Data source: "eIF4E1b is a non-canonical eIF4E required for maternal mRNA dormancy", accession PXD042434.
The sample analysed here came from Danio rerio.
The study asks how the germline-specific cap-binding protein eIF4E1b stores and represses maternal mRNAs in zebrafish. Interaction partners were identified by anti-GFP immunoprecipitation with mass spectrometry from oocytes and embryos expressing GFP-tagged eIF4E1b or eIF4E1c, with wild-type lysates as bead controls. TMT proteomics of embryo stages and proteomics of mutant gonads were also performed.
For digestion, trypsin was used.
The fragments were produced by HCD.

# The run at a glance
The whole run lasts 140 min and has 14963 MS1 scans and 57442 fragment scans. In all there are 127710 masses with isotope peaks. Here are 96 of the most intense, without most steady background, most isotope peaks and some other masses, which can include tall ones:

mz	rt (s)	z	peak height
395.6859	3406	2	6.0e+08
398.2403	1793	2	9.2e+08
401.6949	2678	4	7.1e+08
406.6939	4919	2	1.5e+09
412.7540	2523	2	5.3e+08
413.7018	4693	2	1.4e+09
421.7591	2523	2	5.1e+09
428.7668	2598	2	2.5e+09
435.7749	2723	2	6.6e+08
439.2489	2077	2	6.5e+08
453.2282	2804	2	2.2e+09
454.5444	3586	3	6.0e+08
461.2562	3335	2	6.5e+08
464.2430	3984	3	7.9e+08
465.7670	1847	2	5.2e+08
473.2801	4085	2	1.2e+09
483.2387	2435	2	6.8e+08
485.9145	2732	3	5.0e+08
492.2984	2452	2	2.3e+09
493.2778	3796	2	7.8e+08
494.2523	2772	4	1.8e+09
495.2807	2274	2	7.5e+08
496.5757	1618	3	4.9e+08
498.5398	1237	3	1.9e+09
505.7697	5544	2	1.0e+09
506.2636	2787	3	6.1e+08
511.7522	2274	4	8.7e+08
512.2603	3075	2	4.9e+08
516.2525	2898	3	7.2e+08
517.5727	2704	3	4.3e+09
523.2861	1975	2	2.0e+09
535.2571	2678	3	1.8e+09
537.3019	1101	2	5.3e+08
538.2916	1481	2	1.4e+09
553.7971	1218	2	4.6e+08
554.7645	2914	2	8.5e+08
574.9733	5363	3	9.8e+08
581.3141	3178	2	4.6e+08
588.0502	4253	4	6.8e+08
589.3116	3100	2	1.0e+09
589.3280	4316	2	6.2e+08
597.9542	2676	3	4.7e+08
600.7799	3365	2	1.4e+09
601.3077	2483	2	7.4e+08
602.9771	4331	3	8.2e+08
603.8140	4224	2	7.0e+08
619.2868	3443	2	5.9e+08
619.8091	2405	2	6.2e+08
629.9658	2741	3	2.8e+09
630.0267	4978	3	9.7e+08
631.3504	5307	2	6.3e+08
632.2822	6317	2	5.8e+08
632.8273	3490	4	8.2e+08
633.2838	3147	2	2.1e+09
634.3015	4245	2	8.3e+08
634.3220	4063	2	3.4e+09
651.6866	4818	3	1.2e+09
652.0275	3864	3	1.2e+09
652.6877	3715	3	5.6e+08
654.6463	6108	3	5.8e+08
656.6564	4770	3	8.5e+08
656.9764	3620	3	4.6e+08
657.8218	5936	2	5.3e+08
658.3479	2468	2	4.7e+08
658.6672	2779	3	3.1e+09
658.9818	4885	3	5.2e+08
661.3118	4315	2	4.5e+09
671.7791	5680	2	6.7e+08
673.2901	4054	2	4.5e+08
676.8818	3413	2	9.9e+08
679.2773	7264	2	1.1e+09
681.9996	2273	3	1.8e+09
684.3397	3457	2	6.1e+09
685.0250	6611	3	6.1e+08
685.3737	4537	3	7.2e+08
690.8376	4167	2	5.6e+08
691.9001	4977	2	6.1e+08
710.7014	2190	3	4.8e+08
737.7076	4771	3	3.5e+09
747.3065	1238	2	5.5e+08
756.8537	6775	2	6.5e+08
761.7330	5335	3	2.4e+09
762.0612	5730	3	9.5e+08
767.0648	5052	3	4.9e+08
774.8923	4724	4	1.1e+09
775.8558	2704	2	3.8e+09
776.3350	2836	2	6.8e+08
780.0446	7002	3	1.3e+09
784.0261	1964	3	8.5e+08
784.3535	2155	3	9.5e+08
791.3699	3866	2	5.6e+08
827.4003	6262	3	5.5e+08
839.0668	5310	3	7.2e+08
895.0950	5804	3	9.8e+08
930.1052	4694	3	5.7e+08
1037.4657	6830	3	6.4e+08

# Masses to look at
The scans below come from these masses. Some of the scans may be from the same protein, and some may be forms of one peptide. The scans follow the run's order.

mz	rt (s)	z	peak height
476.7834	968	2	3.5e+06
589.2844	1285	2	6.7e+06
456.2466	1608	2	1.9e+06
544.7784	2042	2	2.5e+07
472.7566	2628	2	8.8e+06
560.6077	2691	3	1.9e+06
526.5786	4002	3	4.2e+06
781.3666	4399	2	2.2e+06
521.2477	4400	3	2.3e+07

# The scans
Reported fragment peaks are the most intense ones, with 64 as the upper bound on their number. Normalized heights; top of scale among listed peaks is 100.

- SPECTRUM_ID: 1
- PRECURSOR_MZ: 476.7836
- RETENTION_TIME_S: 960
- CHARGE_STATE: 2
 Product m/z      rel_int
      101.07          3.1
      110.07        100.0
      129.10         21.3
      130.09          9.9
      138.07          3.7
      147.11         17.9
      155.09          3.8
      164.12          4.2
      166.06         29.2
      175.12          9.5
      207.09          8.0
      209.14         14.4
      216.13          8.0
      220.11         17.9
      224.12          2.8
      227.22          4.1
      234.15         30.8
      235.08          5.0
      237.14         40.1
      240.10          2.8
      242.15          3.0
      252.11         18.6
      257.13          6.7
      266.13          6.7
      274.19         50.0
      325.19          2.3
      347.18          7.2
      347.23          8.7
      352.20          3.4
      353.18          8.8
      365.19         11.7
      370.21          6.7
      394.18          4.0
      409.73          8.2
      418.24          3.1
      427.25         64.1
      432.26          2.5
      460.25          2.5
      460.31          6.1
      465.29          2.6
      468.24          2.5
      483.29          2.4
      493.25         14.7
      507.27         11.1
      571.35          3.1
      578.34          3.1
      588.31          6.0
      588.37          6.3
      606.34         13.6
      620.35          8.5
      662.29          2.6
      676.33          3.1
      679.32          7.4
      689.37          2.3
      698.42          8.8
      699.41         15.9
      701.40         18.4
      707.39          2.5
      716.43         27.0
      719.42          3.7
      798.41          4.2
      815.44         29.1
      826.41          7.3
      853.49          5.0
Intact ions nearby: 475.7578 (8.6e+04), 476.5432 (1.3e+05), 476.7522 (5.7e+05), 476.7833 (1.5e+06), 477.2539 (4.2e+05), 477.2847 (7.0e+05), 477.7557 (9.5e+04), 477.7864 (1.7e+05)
Proposed peptide: VHQQLLSK
Conf.: almost certain, 99%
Matched peaks:
- Imm-Q, 101.07
- Imm-H, 110.07
- y1-H2O, 129.10
- y1-NH3, 130.09
- y1, 147.11
- a2, 209.14
- y2-H2O, 216.13
- y2, 234.15
- b2, 237.14
- int(QL), 242.15
- int(QQ), 257.13
- int(HQ), 266.13
- b3-H2O, 347.18
- y3, 347.23
- b3, 365.19
- int(QQL), 370.21
- int(HQQ), 394.18
- y7-H2O²⁺, 418.24
- y7²⁺, 427.25
- y4, 460.31
- int(QQLL), 483.29
- b4, 493.25
- int(HQQL), 507.27
- y5-NH3, 571.35
- a5, 578.34
- y5, 588.37
- b5, 606.34
- y6-H2O, 698.42
- y6-NH3, 699.41
- y6, 716.43
- b6, 719.42
- y7, 853.49
Likely also present: HNLQADVR, 2+, precursor 476.75. Ions: y1 175.12, b2 252.11, y2 274.19, y4 460.25, y5 588.31, b6 679.32, y6 701.40, y7 815.44

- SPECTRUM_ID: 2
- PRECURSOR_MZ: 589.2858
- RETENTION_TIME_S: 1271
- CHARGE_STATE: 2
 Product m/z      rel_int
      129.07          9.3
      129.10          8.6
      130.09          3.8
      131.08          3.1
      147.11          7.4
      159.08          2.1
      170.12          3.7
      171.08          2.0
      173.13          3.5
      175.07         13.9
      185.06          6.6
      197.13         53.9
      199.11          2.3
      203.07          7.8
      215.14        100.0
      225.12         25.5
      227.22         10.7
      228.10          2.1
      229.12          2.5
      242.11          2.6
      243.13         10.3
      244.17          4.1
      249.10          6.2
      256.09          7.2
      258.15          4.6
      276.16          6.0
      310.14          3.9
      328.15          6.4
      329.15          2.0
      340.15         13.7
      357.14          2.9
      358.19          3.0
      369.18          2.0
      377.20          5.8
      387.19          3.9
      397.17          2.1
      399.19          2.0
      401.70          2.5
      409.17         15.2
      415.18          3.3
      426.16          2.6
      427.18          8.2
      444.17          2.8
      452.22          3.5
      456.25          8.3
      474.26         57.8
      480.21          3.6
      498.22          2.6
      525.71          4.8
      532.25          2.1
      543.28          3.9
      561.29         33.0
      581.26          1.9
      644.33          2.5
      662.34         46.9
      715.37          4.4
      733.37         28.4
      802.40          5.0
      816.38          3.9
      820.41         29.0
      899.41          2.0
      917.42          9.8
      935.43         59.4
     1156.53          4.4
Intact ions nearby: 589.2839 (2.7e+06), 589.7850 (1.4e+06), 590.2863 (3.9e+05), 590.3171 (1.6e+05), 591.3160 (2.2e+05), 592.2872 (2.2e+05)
Proposed peptide: EIDSATSPTEK
Conf.: almost certain, 99%
Matched peaks:
- y1-H2O, 129.10
- y1-NH3, 130.09
- int(SA-CO), 131.08
- y1, 147.11
- int(SA), 159.08
- int(DS-CO), 175.07
- int(DS-H2O), 185.06
- int(PT), 199.11
- int(DS), 203.07
- a2, 215.14
- b2-H2O, 225.12
- int(ID), 229.12
- b2, 243.13
- y2-H2O, 258.15
- y2, 276.16
- int(PTE-H2O), 310.14
- int(PTE), 328.15
- b3-H2O, 340.15
- y7-H2O²⁺, 358.19
- y3, 377.20
- int(IDSA), 387.19
- y8-H2O²⁺, 401.70
- int(SPTE), 415.18
- b4-H2O, 427.18
- y4-H2O, 456.25
- y4, 474.26
- b5-H2O, 498.22
- y5-H2O, 543.28
- y5, 561.29
- y6-H2O, 644.33
- y6, 662.34
- y7, 733.37
- y8-H2O, 802.40
- y8, 820.41
- y9-H2O, 917.42
- y9, 935.43

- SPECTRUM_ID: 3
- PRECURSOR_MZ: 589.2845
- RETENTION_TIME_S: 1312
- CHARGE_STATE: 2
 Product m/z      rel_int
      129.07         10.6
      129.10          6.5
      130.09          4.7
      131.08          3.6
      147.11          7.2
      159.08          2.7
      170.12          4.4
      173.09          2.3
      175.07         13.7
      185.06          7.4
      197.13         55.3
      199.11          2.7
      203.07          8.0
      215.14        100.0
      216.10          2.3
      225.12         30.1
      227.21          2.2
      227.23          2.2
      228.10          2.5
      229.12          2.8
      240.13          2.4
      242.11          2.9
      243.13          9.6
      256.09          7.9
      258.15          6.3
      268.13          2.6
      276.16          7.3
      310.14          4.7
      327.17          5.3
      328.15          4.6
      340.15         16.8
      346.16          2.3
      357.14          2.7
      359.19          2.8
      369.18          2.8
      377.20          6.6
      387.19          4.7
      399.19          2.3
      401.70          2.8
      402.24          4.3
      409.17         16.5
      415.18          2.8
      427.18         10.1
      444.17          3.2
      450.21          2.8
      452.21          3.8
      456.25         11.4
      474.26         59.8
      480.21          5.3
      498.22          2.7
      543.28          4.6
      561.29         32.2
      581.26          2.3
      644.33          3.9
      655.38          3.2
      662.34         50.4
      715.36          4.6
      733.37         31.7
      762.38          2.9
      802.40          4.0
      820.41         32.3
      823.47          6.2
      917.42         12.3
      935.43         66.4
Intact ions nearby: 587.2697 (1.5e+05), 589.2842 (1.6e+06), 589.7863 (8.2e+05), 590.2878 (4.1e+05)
Same precursor as scan 2. The peaks in common include scan 2's y2, y3, y4, y5, y6, y7, y8 and y9.
Proposed peptide: EIDSATSPTEK
Conf.: almost certain, 99%
Matched peaks:
- y1-H2O, 129.10
- y1-NH3, 130.09
- int(SA-CO), 131.08
- y1, 147.11
- int(SA), 159.08
- int(AT), 173.09
- int(DS-CO), 175.07
- int(DS-H2O), 185.06
- int(PT), 199.11
- int(DS), 203.07
- a2, 215.14
- b2-H2O, 225.12
- int(ID), 229.12
- b2, 243.13
- y2-H2O, 258.15
- y2, 276.16
- int(PTE-H2O), 310.14
- int(PTE), 328.15
- b3-H2O, 340.15
- y3-H2O, 359.19
- y3, 377.20
- int(IDSA), 387.19
- y8-H2O²⁺, 401.70
- int(SPTE), 415.18
- b4-H2O, 427.18
- y4-H2O, 456.25
- y4, 474.26
- b5-H2O, 498.22
- y5-H2O, 543.28
- y5, 561.29
- y6-H2O, 644.33
- y6, 662.34
- y7-H2O, 715.36
- y7, 733.37
- y8-H2O, 802.40
- y8, 820.41
- y9-H2O, 917.42
- y9, 935.43

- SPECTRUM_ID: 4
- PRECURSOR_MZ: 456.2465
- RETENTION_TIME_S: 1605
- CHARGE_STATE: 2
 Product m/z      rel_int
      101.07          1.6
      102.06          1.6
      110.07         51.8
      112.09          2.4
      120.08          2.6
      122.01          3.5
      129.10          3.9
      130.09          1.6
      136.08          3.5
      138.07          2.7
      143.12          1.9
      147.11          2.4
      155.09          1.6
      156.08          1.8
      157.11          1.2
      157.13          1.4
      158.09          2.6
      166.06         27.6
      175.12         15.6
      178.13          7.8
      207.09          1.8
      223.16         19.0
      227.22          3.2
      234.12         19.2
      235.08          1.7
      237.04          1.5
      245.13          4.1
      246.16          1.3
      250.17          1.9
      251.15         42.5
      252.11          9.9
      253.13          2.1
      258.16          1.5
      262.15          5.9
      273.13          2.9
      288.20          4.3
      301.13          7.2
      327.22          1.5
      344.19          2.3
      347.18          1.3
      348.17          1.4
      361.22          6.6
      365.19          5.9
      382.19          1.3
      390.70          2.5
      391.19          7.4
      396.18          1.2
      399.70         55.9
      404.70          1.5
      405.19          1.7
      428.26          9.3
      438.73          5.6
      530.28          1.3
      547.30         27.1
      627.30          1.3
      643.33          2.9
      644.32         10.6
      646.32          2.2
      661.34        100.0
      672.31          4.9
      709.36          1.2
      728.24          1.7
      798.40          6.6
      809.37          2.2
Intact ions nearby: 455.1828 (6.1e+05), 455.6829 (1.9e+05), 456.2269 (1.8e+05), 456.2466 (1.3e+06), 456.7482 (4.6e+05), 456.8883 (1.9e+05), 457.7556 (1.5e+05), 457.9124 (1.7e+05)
Proposed peptide: LHNWVSR
Conf.: almost certain, 99%
Matched peaks:
- Imm-H, 110.07
- Imm-R-NH3, 112.09
- y1-H2O, 157.11
- y1-NH3, 158.09
- y1, 175.12
- a2, 223.16
- y2-NH3, 245.13
- b2, 251.15
- int(HN), 252.11
- y2, 262.15
- int(NW-CO), 273.13
- int(NW), 301.13
- y3-NH3, 344.19
- b3-H2O, 347.18
- b3-NH3, 348.17
- y3, 361.22
- b3, 365.19
- y6-H2O²⁺, 390.70
- y6-NH3²⁺, 391.19
- y6²⁺, 399.70
- y4-NH3, 530.28
- y4, 547.30
- y5-H2O, 643.33
- y5-NH3, 644.32
- y5, 661.34
- y6, 798.40

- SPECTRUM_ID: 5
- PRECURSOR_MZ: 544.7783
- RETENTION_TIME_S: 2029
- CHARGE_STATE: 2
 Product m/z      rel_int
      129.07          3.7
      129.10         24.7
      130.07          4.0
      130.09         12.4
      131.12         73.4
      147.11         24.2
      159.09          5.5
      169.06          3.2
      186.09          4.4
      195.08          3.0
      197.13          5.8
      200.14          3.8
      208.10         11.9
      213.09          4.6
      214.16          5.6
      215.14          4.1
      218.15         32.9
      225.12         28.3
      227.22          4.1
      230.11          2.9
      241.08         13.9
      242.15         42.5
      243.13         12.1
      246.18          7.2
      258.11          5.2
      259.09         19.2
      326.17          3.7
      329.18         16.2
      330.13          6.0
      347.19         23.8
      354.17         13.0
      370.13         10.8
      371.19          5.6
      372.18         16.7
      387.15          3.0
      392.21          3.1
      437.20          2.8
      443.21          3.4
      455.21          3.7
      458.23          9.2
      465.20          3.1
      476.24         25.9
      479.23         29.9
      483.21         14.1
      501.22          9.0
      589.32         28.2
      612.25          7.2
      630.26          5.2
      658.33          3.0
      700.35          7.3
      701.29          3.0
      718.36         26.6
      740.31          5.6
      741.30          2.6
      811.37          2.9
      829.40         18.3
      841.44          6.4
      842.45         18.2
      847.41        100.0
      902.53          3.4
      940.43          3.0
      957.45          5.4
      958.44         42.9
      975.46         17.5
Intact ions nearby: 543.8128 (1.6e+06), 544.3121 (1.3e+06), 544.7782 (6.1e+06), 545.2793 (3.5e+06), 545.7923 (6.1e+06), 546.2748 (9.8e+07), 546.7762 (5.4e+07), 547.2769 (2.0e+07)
Proposed peptide: LQEELEEAK
Conf.: almost certain, 99%
Matched peaks:
- y1-H2O, 129.10
- y1-NH3, 130.09
- y1, 147.11
- y2-H2O, 200.14
- a2, 214.16
- int(EL-CO), 215.14
- y2, 218.15
- b2-NH3, 225.12
- int(QE-CO), 230.11
- int(EE-H2O), 241.08
- b2, 242.15
- int(EL), 243.13
- int(QE), 258.11
- int(EE), 259.09
- y3-H2O, 329.18
- int(EEA), 330.13
- y3, 347.19
- b3-NH3, 354.17
- b3, 371.19
- int(EEL), 372.18
- int(QEE), 387.15
- int(LEEA), 443.21
- y4-H2O, 458.23
- y4, 476.24
- y8-H2O²⁺, 479.23
- b4-NH3, 483.21
- int(EELE), 501.22
- y5, 589.32
- y6-H2O, 700.35
- y6, 718.36
- y7-H2O, 829.40
- y7, 847.41
- y8-H2O, 957.45
- y8-NH3, 958.44
- y8, 975.46

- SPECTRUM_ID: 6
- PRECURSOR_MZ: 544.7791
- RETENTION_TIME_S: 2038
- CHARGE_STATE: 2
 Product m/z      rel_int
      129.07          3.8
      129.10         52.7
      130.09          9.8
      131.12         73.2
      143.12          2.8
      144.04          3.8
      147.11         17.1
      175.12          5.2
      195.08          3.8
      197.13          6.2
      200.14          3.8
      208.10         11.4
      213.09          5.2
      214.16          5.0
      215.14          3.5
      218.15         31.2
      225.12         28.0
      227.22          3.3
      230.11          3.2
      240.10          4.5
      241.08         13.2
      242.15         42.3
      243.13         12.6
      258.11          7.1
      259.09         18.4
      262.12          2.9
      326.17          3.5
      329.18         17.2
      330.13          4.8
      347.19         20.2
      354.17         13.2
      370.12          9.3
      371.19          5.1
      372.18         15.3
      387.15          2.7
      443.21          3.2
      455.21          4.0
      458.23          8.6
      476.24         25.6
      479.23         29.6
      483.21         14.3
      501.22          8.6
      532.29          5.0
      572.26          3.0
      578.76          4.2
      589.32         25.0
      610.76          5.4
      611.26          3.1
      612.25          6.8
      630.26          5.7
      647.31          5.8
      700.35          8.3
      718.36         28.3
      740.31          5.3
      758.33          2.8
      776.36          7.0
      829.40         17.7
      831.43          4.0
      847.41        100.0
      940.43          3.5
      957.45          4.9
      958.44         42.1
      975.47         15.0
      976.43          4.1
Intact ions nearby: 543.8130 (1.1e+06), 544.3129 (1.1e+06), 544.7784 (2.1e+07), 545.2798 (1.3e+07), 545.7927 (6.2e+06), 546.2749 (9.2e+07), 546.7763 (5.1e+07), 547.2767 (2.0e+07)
The same precursor as scan 5 and at about the same time. The peaks in common include that scan's y1, y2, y3, y4, y5, y6, y7 and y8.
Proposed peptide: LQEELEEAK
Conf.: almost certain, 99%
Matched peaks:
- y1-H2O, 129.10
- y1-NH3, 130.09
- y1, 147.11
- y2-H2O, 200.14
- a2, 214.16
- int(EL-CO), 215.14
- y2, 218.15
- b2-NH3, 225.12
- int(QE-CO), 230.11
- int(QE-H2O), 240.10
- int(EE-H2O), 241.08
- b2, 242.15
- int(EL), 243.13
- int(QE), 258.11
- int(EE), 259.09
- y3-H2O, 329.18
- int(EEA), 330.13
- y3, 347.19
- b3-NH3, 354.17
- b3, 371.19
- int(EEL), 372.18
- int(QEE), 387.15
- int(LEEA), 443.21
- y4-H2O, 458.23
- y4, 476.24
- y8-H2O²⁺, 479.23
- b4-NH3, 483.21
- int(EELE), 501.22
- y5, 589.32
- y6-H2O, 700.35
- y6, 718.36
- y7-H2O, 829.40
- y7, 847.41
- y8-H2O, 957.45
- y8-NH3, 958.44
- y8, 975.47

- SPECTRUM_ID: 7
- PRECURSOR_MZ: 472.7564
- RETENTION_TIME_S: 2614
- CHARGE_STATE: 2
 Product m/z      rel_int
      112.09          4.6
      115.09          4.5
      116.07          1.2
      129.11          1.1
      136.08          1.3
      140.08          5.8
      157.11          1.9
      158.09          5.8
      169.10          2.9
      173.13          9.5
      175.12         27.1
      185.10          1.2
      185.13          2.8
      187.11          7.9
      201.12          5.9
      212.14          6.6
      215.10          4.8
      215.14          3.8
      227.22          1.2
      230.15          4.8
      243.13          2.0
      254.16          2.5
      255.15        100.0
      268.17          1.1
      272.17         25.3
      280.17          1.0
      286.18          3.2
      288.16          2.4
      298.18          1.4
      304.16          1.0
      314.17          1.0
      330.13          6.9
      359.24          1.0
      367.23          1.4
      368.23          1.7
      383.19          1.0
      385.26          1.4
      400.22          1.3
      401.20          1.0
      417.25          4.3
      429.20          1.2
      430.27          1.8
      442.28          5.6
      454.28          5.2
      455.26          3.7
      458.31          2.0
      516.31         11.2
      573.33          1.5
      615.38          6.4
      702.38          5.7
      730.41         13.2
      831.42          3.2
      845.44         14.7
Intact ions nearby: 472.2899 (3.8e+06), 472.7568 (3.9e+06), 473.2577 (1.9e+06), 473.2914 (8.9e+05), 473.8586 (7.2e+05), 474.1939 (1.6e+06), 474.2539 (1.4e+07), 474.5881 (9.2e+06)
Proposed peptide: VDDVVLER
Conf.: almost certain, 99%
Matched peaks:
- Imm-R-NH3, 112.09
- Imm-R, 129.11
- y1-H2O, 157.11
- y1-NH3, 158.09
- y1, 175.12
- a2, 187.11
- b2, 215.10
- y2, 304.16
- int(DVV), 314.17
- b3, 330.13
- y3-NH3, 400.22
- a4, 401.20
- y3, 417.25
- b4, 429.20
- y4, 516.31
- y5, 615.38
- y6, 730.41
- y7, 845.44
Likely also present: LEEDVALR, 2+, precursor 472.76. Ions: b2 243.13, y3 359.24, y4 458.31, y5 573.33, y6 702.38, y7 831.42

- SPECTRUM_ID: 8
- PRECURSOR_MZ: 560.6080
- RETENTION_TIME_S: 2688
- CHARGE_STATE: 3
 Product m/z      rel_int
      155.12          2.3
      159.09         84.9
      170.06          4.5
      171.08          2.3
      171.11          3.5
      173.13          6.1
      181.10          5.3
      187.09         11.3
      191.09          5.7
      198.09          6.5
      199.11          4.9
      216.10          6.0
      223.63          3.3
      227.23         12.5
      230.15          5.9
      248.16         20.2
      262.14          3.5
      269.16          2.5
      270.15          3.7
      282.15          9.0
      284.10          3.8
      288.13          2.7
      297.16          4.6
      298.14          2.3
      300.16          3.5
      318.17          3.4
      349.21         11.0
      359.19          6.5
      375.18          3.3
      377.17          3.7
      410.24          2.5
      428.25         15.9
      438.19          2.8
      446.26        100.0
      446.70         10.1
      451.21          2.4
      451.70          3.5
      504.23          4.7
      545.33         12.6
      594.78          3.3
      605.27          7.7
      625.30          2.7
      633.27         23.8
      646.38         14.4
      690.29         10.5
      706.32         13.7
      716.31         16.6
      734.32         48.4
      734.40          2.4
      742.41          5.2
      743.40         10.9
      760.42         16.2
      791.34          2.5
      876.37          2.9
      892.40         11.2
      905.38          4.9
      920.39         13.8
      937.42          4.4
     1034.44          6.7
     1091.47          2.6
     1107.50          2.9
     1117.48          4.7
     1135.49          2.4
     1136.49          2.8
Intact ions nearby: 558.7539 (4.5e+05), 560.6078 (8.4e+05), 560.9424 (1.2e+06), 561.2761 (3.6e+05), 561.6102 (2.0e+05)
Proposed peptide: SMREETWNTVPTTK
Conf.: almost certain, 99%
Matched peaks:
- Imm-W, 159.09
- int(PT-CO), 171.11
- int(PT-H2O), 181.10
- a2, 191.09
- int(NT-H2O), 198.09
- int(PT), 199.11
- int(NT), 216.10
- y4²⁺, 223.63
- y2-H2O, 230.15
- y2, 248.16
- int(PTT-H2O), 282.15
- int(TW), 288.13
- int(PTT), 300.16
- y3, 349.21
- b3, 375.18
- y4-H2O, 428.25
- y4, 446.26
- b7-H2O²⁺, 451.70
- b4, 504.23
- y5, 545.33
- a5, 605.27
- b5, 633.27
- y6, 646.38
- a6, 706.32
- b6-H2O, 716.31
- b6, 734.32
- y7-H2O, 742.41
- y7-NH3, 743.40
- y7, 760.42
- a7, 892.40
- b7, 920.39
- b8, 1034.44
- a9, 1107.50
- b9-H2O, 1117.48
- b9, 1135.49
- b9 isotope, 1136.49

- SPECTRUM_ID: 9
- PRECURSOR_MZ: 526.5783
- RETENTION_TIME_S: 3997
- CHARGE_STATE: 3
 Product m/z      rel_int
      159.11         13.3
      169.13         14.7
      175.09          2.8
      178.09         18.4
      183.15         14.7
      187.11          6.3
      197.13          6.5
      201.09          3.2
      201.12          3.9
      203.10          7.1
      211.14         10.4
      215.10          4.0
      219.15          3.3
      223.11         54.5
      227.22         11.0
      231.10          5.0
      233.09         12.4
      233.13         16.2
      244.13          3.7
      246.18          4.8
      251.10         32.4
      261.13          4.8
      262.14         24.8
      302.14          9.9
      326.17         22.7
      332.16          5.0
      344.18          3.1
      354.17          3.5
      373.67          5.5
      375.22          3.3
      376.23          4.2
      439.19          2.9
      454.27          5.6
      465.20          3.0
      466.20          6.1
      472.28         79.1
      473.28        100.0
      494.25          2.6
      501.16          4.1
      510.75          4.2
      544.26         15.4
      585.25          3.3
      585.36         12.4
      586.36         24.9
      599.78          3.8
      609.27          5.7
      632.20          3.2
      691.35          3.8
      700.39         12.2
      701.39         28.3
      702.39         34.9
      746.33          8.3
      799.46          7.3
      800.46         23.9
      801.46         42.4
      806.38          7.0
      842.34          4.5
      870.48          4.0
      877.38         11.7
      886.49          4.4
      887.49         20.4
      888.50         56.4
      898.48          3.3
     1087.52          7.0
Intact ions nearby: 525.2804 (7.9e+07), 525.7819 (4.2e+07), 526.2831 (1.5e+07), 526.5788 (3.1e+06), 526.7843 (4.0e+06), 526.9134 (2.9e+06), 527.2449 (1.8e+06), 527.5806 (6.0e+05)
Proposed peptide: M[+15.9949]LTEPIMHDC[+45.9877]VVK
Conf.: highly likely, 90%
Matched peaks:
- b2-CH4SO, 197.13
- a2, 233.13
- y2, 246.18
- b2, 261.13
- y6²⁺, 373.67
- y7²⁺, 439.19
- y4, 494.25
- y9²⁺, 544.26
- y10-H2O²⁺, 599.78
- y5, 609.27
- y6, 746.33
- y7, 877.38
- y9, 1087.52
Likely also present: YSVDIPLDK, 2+, precursor 525.28. Ions: b2 251.10, y2 262.14, y3 375.22, b4 465.20, y4 472.28, y5 585.36, y6 700.39, y7 799.46, y8 886.49

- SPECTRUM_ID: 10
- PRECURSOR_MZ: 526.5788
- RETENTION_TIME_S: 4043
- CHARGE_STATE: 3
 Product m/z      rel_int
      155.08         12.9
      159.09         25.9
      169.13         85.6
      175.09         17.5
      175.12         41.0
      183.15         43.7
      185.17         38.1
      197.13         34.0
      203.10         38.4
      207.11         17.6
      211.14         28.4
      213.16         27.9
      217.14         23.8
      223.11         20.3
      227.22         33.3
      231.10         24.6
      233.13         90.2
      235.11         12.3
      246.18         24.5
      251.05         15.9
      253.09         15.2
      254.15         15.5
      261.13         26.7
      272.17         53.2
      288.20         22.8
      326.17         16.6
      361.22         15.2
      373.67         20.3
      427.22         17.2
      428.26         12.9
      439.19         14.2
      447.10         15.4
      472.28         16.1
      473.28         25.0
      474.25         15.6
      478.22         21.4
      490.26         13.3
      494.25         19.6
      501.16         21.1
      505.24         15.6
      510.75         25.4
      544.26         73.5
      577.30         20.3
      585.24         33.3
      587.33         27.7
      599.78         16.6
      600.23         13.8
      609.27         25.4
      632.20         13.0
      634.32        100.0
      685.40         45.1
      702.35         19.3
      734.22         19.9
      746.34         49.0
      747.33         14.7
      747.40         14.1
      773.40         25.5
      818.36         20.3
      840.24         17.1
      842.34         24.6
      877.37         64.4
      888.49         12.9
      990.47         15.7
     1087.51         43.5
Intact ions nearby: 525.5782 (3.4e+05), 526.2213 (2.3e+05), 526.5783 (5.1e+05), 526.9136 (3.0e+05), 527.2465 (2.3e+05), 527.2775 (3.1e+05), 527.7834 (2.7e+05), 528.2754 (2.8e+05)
Same precursor as scan 9. Recurring here: scan 9's y4, y5, y6, y6²⁺, y7, y7²⁺, y9 and y9²⁺.
Proposed peptide: M[+15.9949]LTEPIMHDC[+45.9877]VVK
Conf.: highly likely, 90%
Matched peaks:
- b2-CH4SO, 197.13
- a2, 233.13
- y2, 246.18
- b2, 261.13
- y6²⁺, 373.67
- b4-CH4SO, 427.22
- y7²⁺, 439.19
- y4, 494.25
- int(HDC[+45.9877]V), 501.16
- y9²⁺, 544.26
- y10-H2O²⁺, 599.78
- y5, 609.27
- y6, 746.34
- y7, 877.37
- y8, 990.47
- y9, 1087.51

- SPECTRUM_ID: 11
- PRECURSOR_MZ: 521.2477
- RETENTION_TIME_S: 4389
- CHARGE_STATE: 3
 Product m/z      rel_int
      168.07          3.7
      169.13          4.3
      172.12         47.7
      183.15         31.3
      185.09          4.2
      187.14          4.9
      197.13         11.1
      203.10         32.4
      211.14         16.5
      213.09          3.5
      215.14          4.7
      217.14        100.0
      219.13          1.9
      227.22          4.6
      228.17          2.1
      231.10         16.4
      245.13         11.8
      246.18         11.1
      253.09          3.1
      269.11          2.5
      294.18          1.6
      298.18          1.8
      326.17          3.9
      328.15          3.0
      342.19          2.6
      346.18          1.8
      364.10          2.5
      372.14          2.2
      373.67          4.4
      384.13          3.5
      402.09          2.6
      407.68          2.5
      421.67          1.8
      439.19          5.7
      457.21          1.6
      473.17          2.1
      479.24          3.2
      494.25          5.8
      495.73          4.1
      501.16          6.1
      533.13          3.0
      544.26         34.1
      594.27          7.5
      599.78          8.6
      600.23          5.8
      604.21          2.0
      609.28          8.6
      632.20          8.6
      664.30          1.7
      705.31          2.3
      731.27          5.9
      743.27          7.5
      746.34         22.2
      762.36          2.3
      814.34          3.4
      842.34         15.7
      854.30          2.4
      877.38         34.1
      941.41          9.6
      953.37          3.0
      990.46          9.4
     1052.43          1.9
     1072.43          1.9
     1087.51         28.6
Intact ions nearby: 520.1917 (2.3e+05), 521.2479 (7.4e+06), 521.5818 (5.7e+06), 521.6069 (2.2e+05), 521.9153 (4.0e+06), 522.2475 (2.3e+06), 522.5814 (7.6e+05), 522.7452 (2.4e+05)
Relative to scan 9, this peptide measures about 15.99 Da lighter. Recurring here: that scan's y4, y5, y6, y6²⁺, y7, y7²⁺, y9 and y9²⁺. Moved by the same mass: scan 9's b2 to 245.13.
Proposed peptide: MLTEPIMHDC[+45.9877]VVK
Conf.: highly likely, 90%
Matched peaks:
- int(PI-CO), 183.15
- int(LT-CO), 187.14
- int(LT-H2O), 197.13
- int(TE-CO), 203.10
- int(PI), 211.14
- int(TE-H2O), 213.09
- int(LT), 215.14
- a2, 217.14
- y2-H2O, 228.17
- int(TE), 231.10
- b2, 245.13
- y2, 246.18
- int(HD), 253.09
- int(MH), 269.11
- int(TEP), 328.15
- int(PIM), 342.19
- b3, 346.18
- int(DC[+45.9877]V), 364.10
- y6²⁺, 373.67
- int(MHD), 384.13
- int(HDC[+45.9877]), 402.09
- y7²⁺, 439.19
- b4-H2O, 457.21
- int(PIMH), 479.24
- y4, 494.25
- y8²⁺, 495.73
- int(HDC[+45.9877]V), 501.16
- int(MHDC[+45.9877]), 533.13
- y9²⁺, 544.26
- int(PIMHD), 594.27
- y10-H2O²⁺, 599.78
- y5, 609.28
- int(PIMHDC[+45.9877]), 743.27
- y6, 746.34
- y7, 877.38
- y8, 990.46
- y9, 1087.51

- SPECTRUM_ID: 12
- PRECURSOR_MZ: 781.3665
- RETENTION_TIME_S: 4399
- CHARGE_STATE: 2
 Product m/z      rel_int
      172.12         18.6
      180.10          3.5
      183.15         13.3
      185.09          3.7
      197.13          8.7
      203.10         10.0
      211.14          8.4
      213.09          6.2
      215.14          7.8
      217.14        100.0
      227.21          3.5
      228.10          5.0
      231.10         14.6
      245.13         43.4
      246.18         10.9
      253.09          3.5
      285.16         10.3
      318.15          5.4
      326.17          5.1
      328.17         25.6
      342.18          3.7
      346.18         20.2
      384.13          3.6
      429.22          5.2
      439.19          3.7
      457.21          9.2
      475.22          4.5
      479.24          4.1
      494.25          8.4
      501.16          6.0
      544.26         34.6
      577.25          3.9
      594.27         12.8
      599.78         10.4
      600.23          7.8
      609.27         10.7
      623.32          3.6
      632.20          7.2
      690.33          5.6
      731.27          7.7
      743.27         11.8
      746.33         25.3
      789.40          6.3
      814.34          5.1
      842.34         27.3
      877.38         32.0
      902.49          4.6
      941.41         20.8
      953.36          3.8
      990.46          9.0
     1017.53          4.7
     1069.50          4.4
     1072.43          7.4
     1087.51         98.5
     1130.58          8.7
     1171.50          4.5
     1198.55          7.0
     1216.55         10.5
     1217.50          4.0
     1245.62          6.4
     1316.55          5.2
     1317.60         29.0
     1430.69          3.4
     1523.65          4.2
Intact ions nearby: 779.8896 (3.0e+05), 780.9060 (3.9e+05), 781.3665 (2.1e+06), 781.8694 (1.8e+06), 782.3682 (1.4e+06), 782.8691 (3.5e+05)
The same neutral mass as scan 11, in a different charge state and at about the same time. Recurring here: that scan's y4, y5, y6, y7, y7²⁺, y8, y9 and y9²⁺.
Proposed peptide: MLTEPIMHDC[+45.9877]VVK
Conf.: highly likely, 90%
Matched peaks:
- int(PI-CO), 183.15
- int(LT-H2O), 197.13
- int(TE-CO), 203.10
- int(PI), 211.14
- int(TE-H2O), 213.09
- int(LT), 215.14
- a2, 217.14
- int(TE), 231.10
- b2, 245.13
- y2, 246.18
- int(HD), 253.09
- b3-H2O, 328.17
- int(PIM), 342.18
- b3, 346.18
- int(MHD), 384.13
- y7²⁺, 439.19
- b4-H2O, 457.21
- b4, 475.22
- int(PIMH), 479.24
- y4, 494.25
- int(HDC[+45.9877]V), 501.16
- y9²⁺, 544.26
- int(PIMHD), 594.27
- y10-H2O²⁺, 599.78
- y5, 609.27
- int(PIMHDC[+45.9877]), 743.27
- y6, 746.33
- y7, 877.38
- y8, 990.46
- y9-H2O, 1069.50
- y9, 1087.51
- y10-H2O, 1198.55
- y10, 1216.55
- b11, 1316.55
- y11, 1317.60
- y12, 1430.69

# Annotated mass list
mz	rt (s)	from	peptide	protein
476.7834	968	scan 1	VHQQLLSK	eif4g3a
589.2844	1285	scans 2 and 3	EIDSATSPTEK	eif4g3a
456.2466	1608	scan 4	LHNWVSR	eif4g3a
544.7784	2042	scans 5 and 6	LQEELEEAK	eif4g3a
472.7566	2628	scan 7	VDDVVLER	eif4g3a
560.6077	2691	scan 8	SMREETWNTVPTTK	eif4g3a
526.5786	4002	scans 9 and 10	M[+15.9949]LTEPIMHDC[+45.9877]VVK	eif4g3a
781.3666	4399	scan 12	MLTEPIMHDC[+45.9877]VVK	eif4g3a
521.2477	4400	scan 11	MLTEPIMHDC[+45.9877]VVK	eif4g3a

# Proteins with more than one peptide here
- Scans 1, 2, 3, 4, 5, 6, 7, 8, 9, 10, 11 and 12: 7 peptides of Eukaryotic translation initiation factor 4 gamma, 3a (eif4g3a, A0A140LGN9). These scans cover residues 971-978, 982-992, 995-1003, 1025-1037, 1102-1108, 1135-1142 and 1155-1168 of its 1711 residues.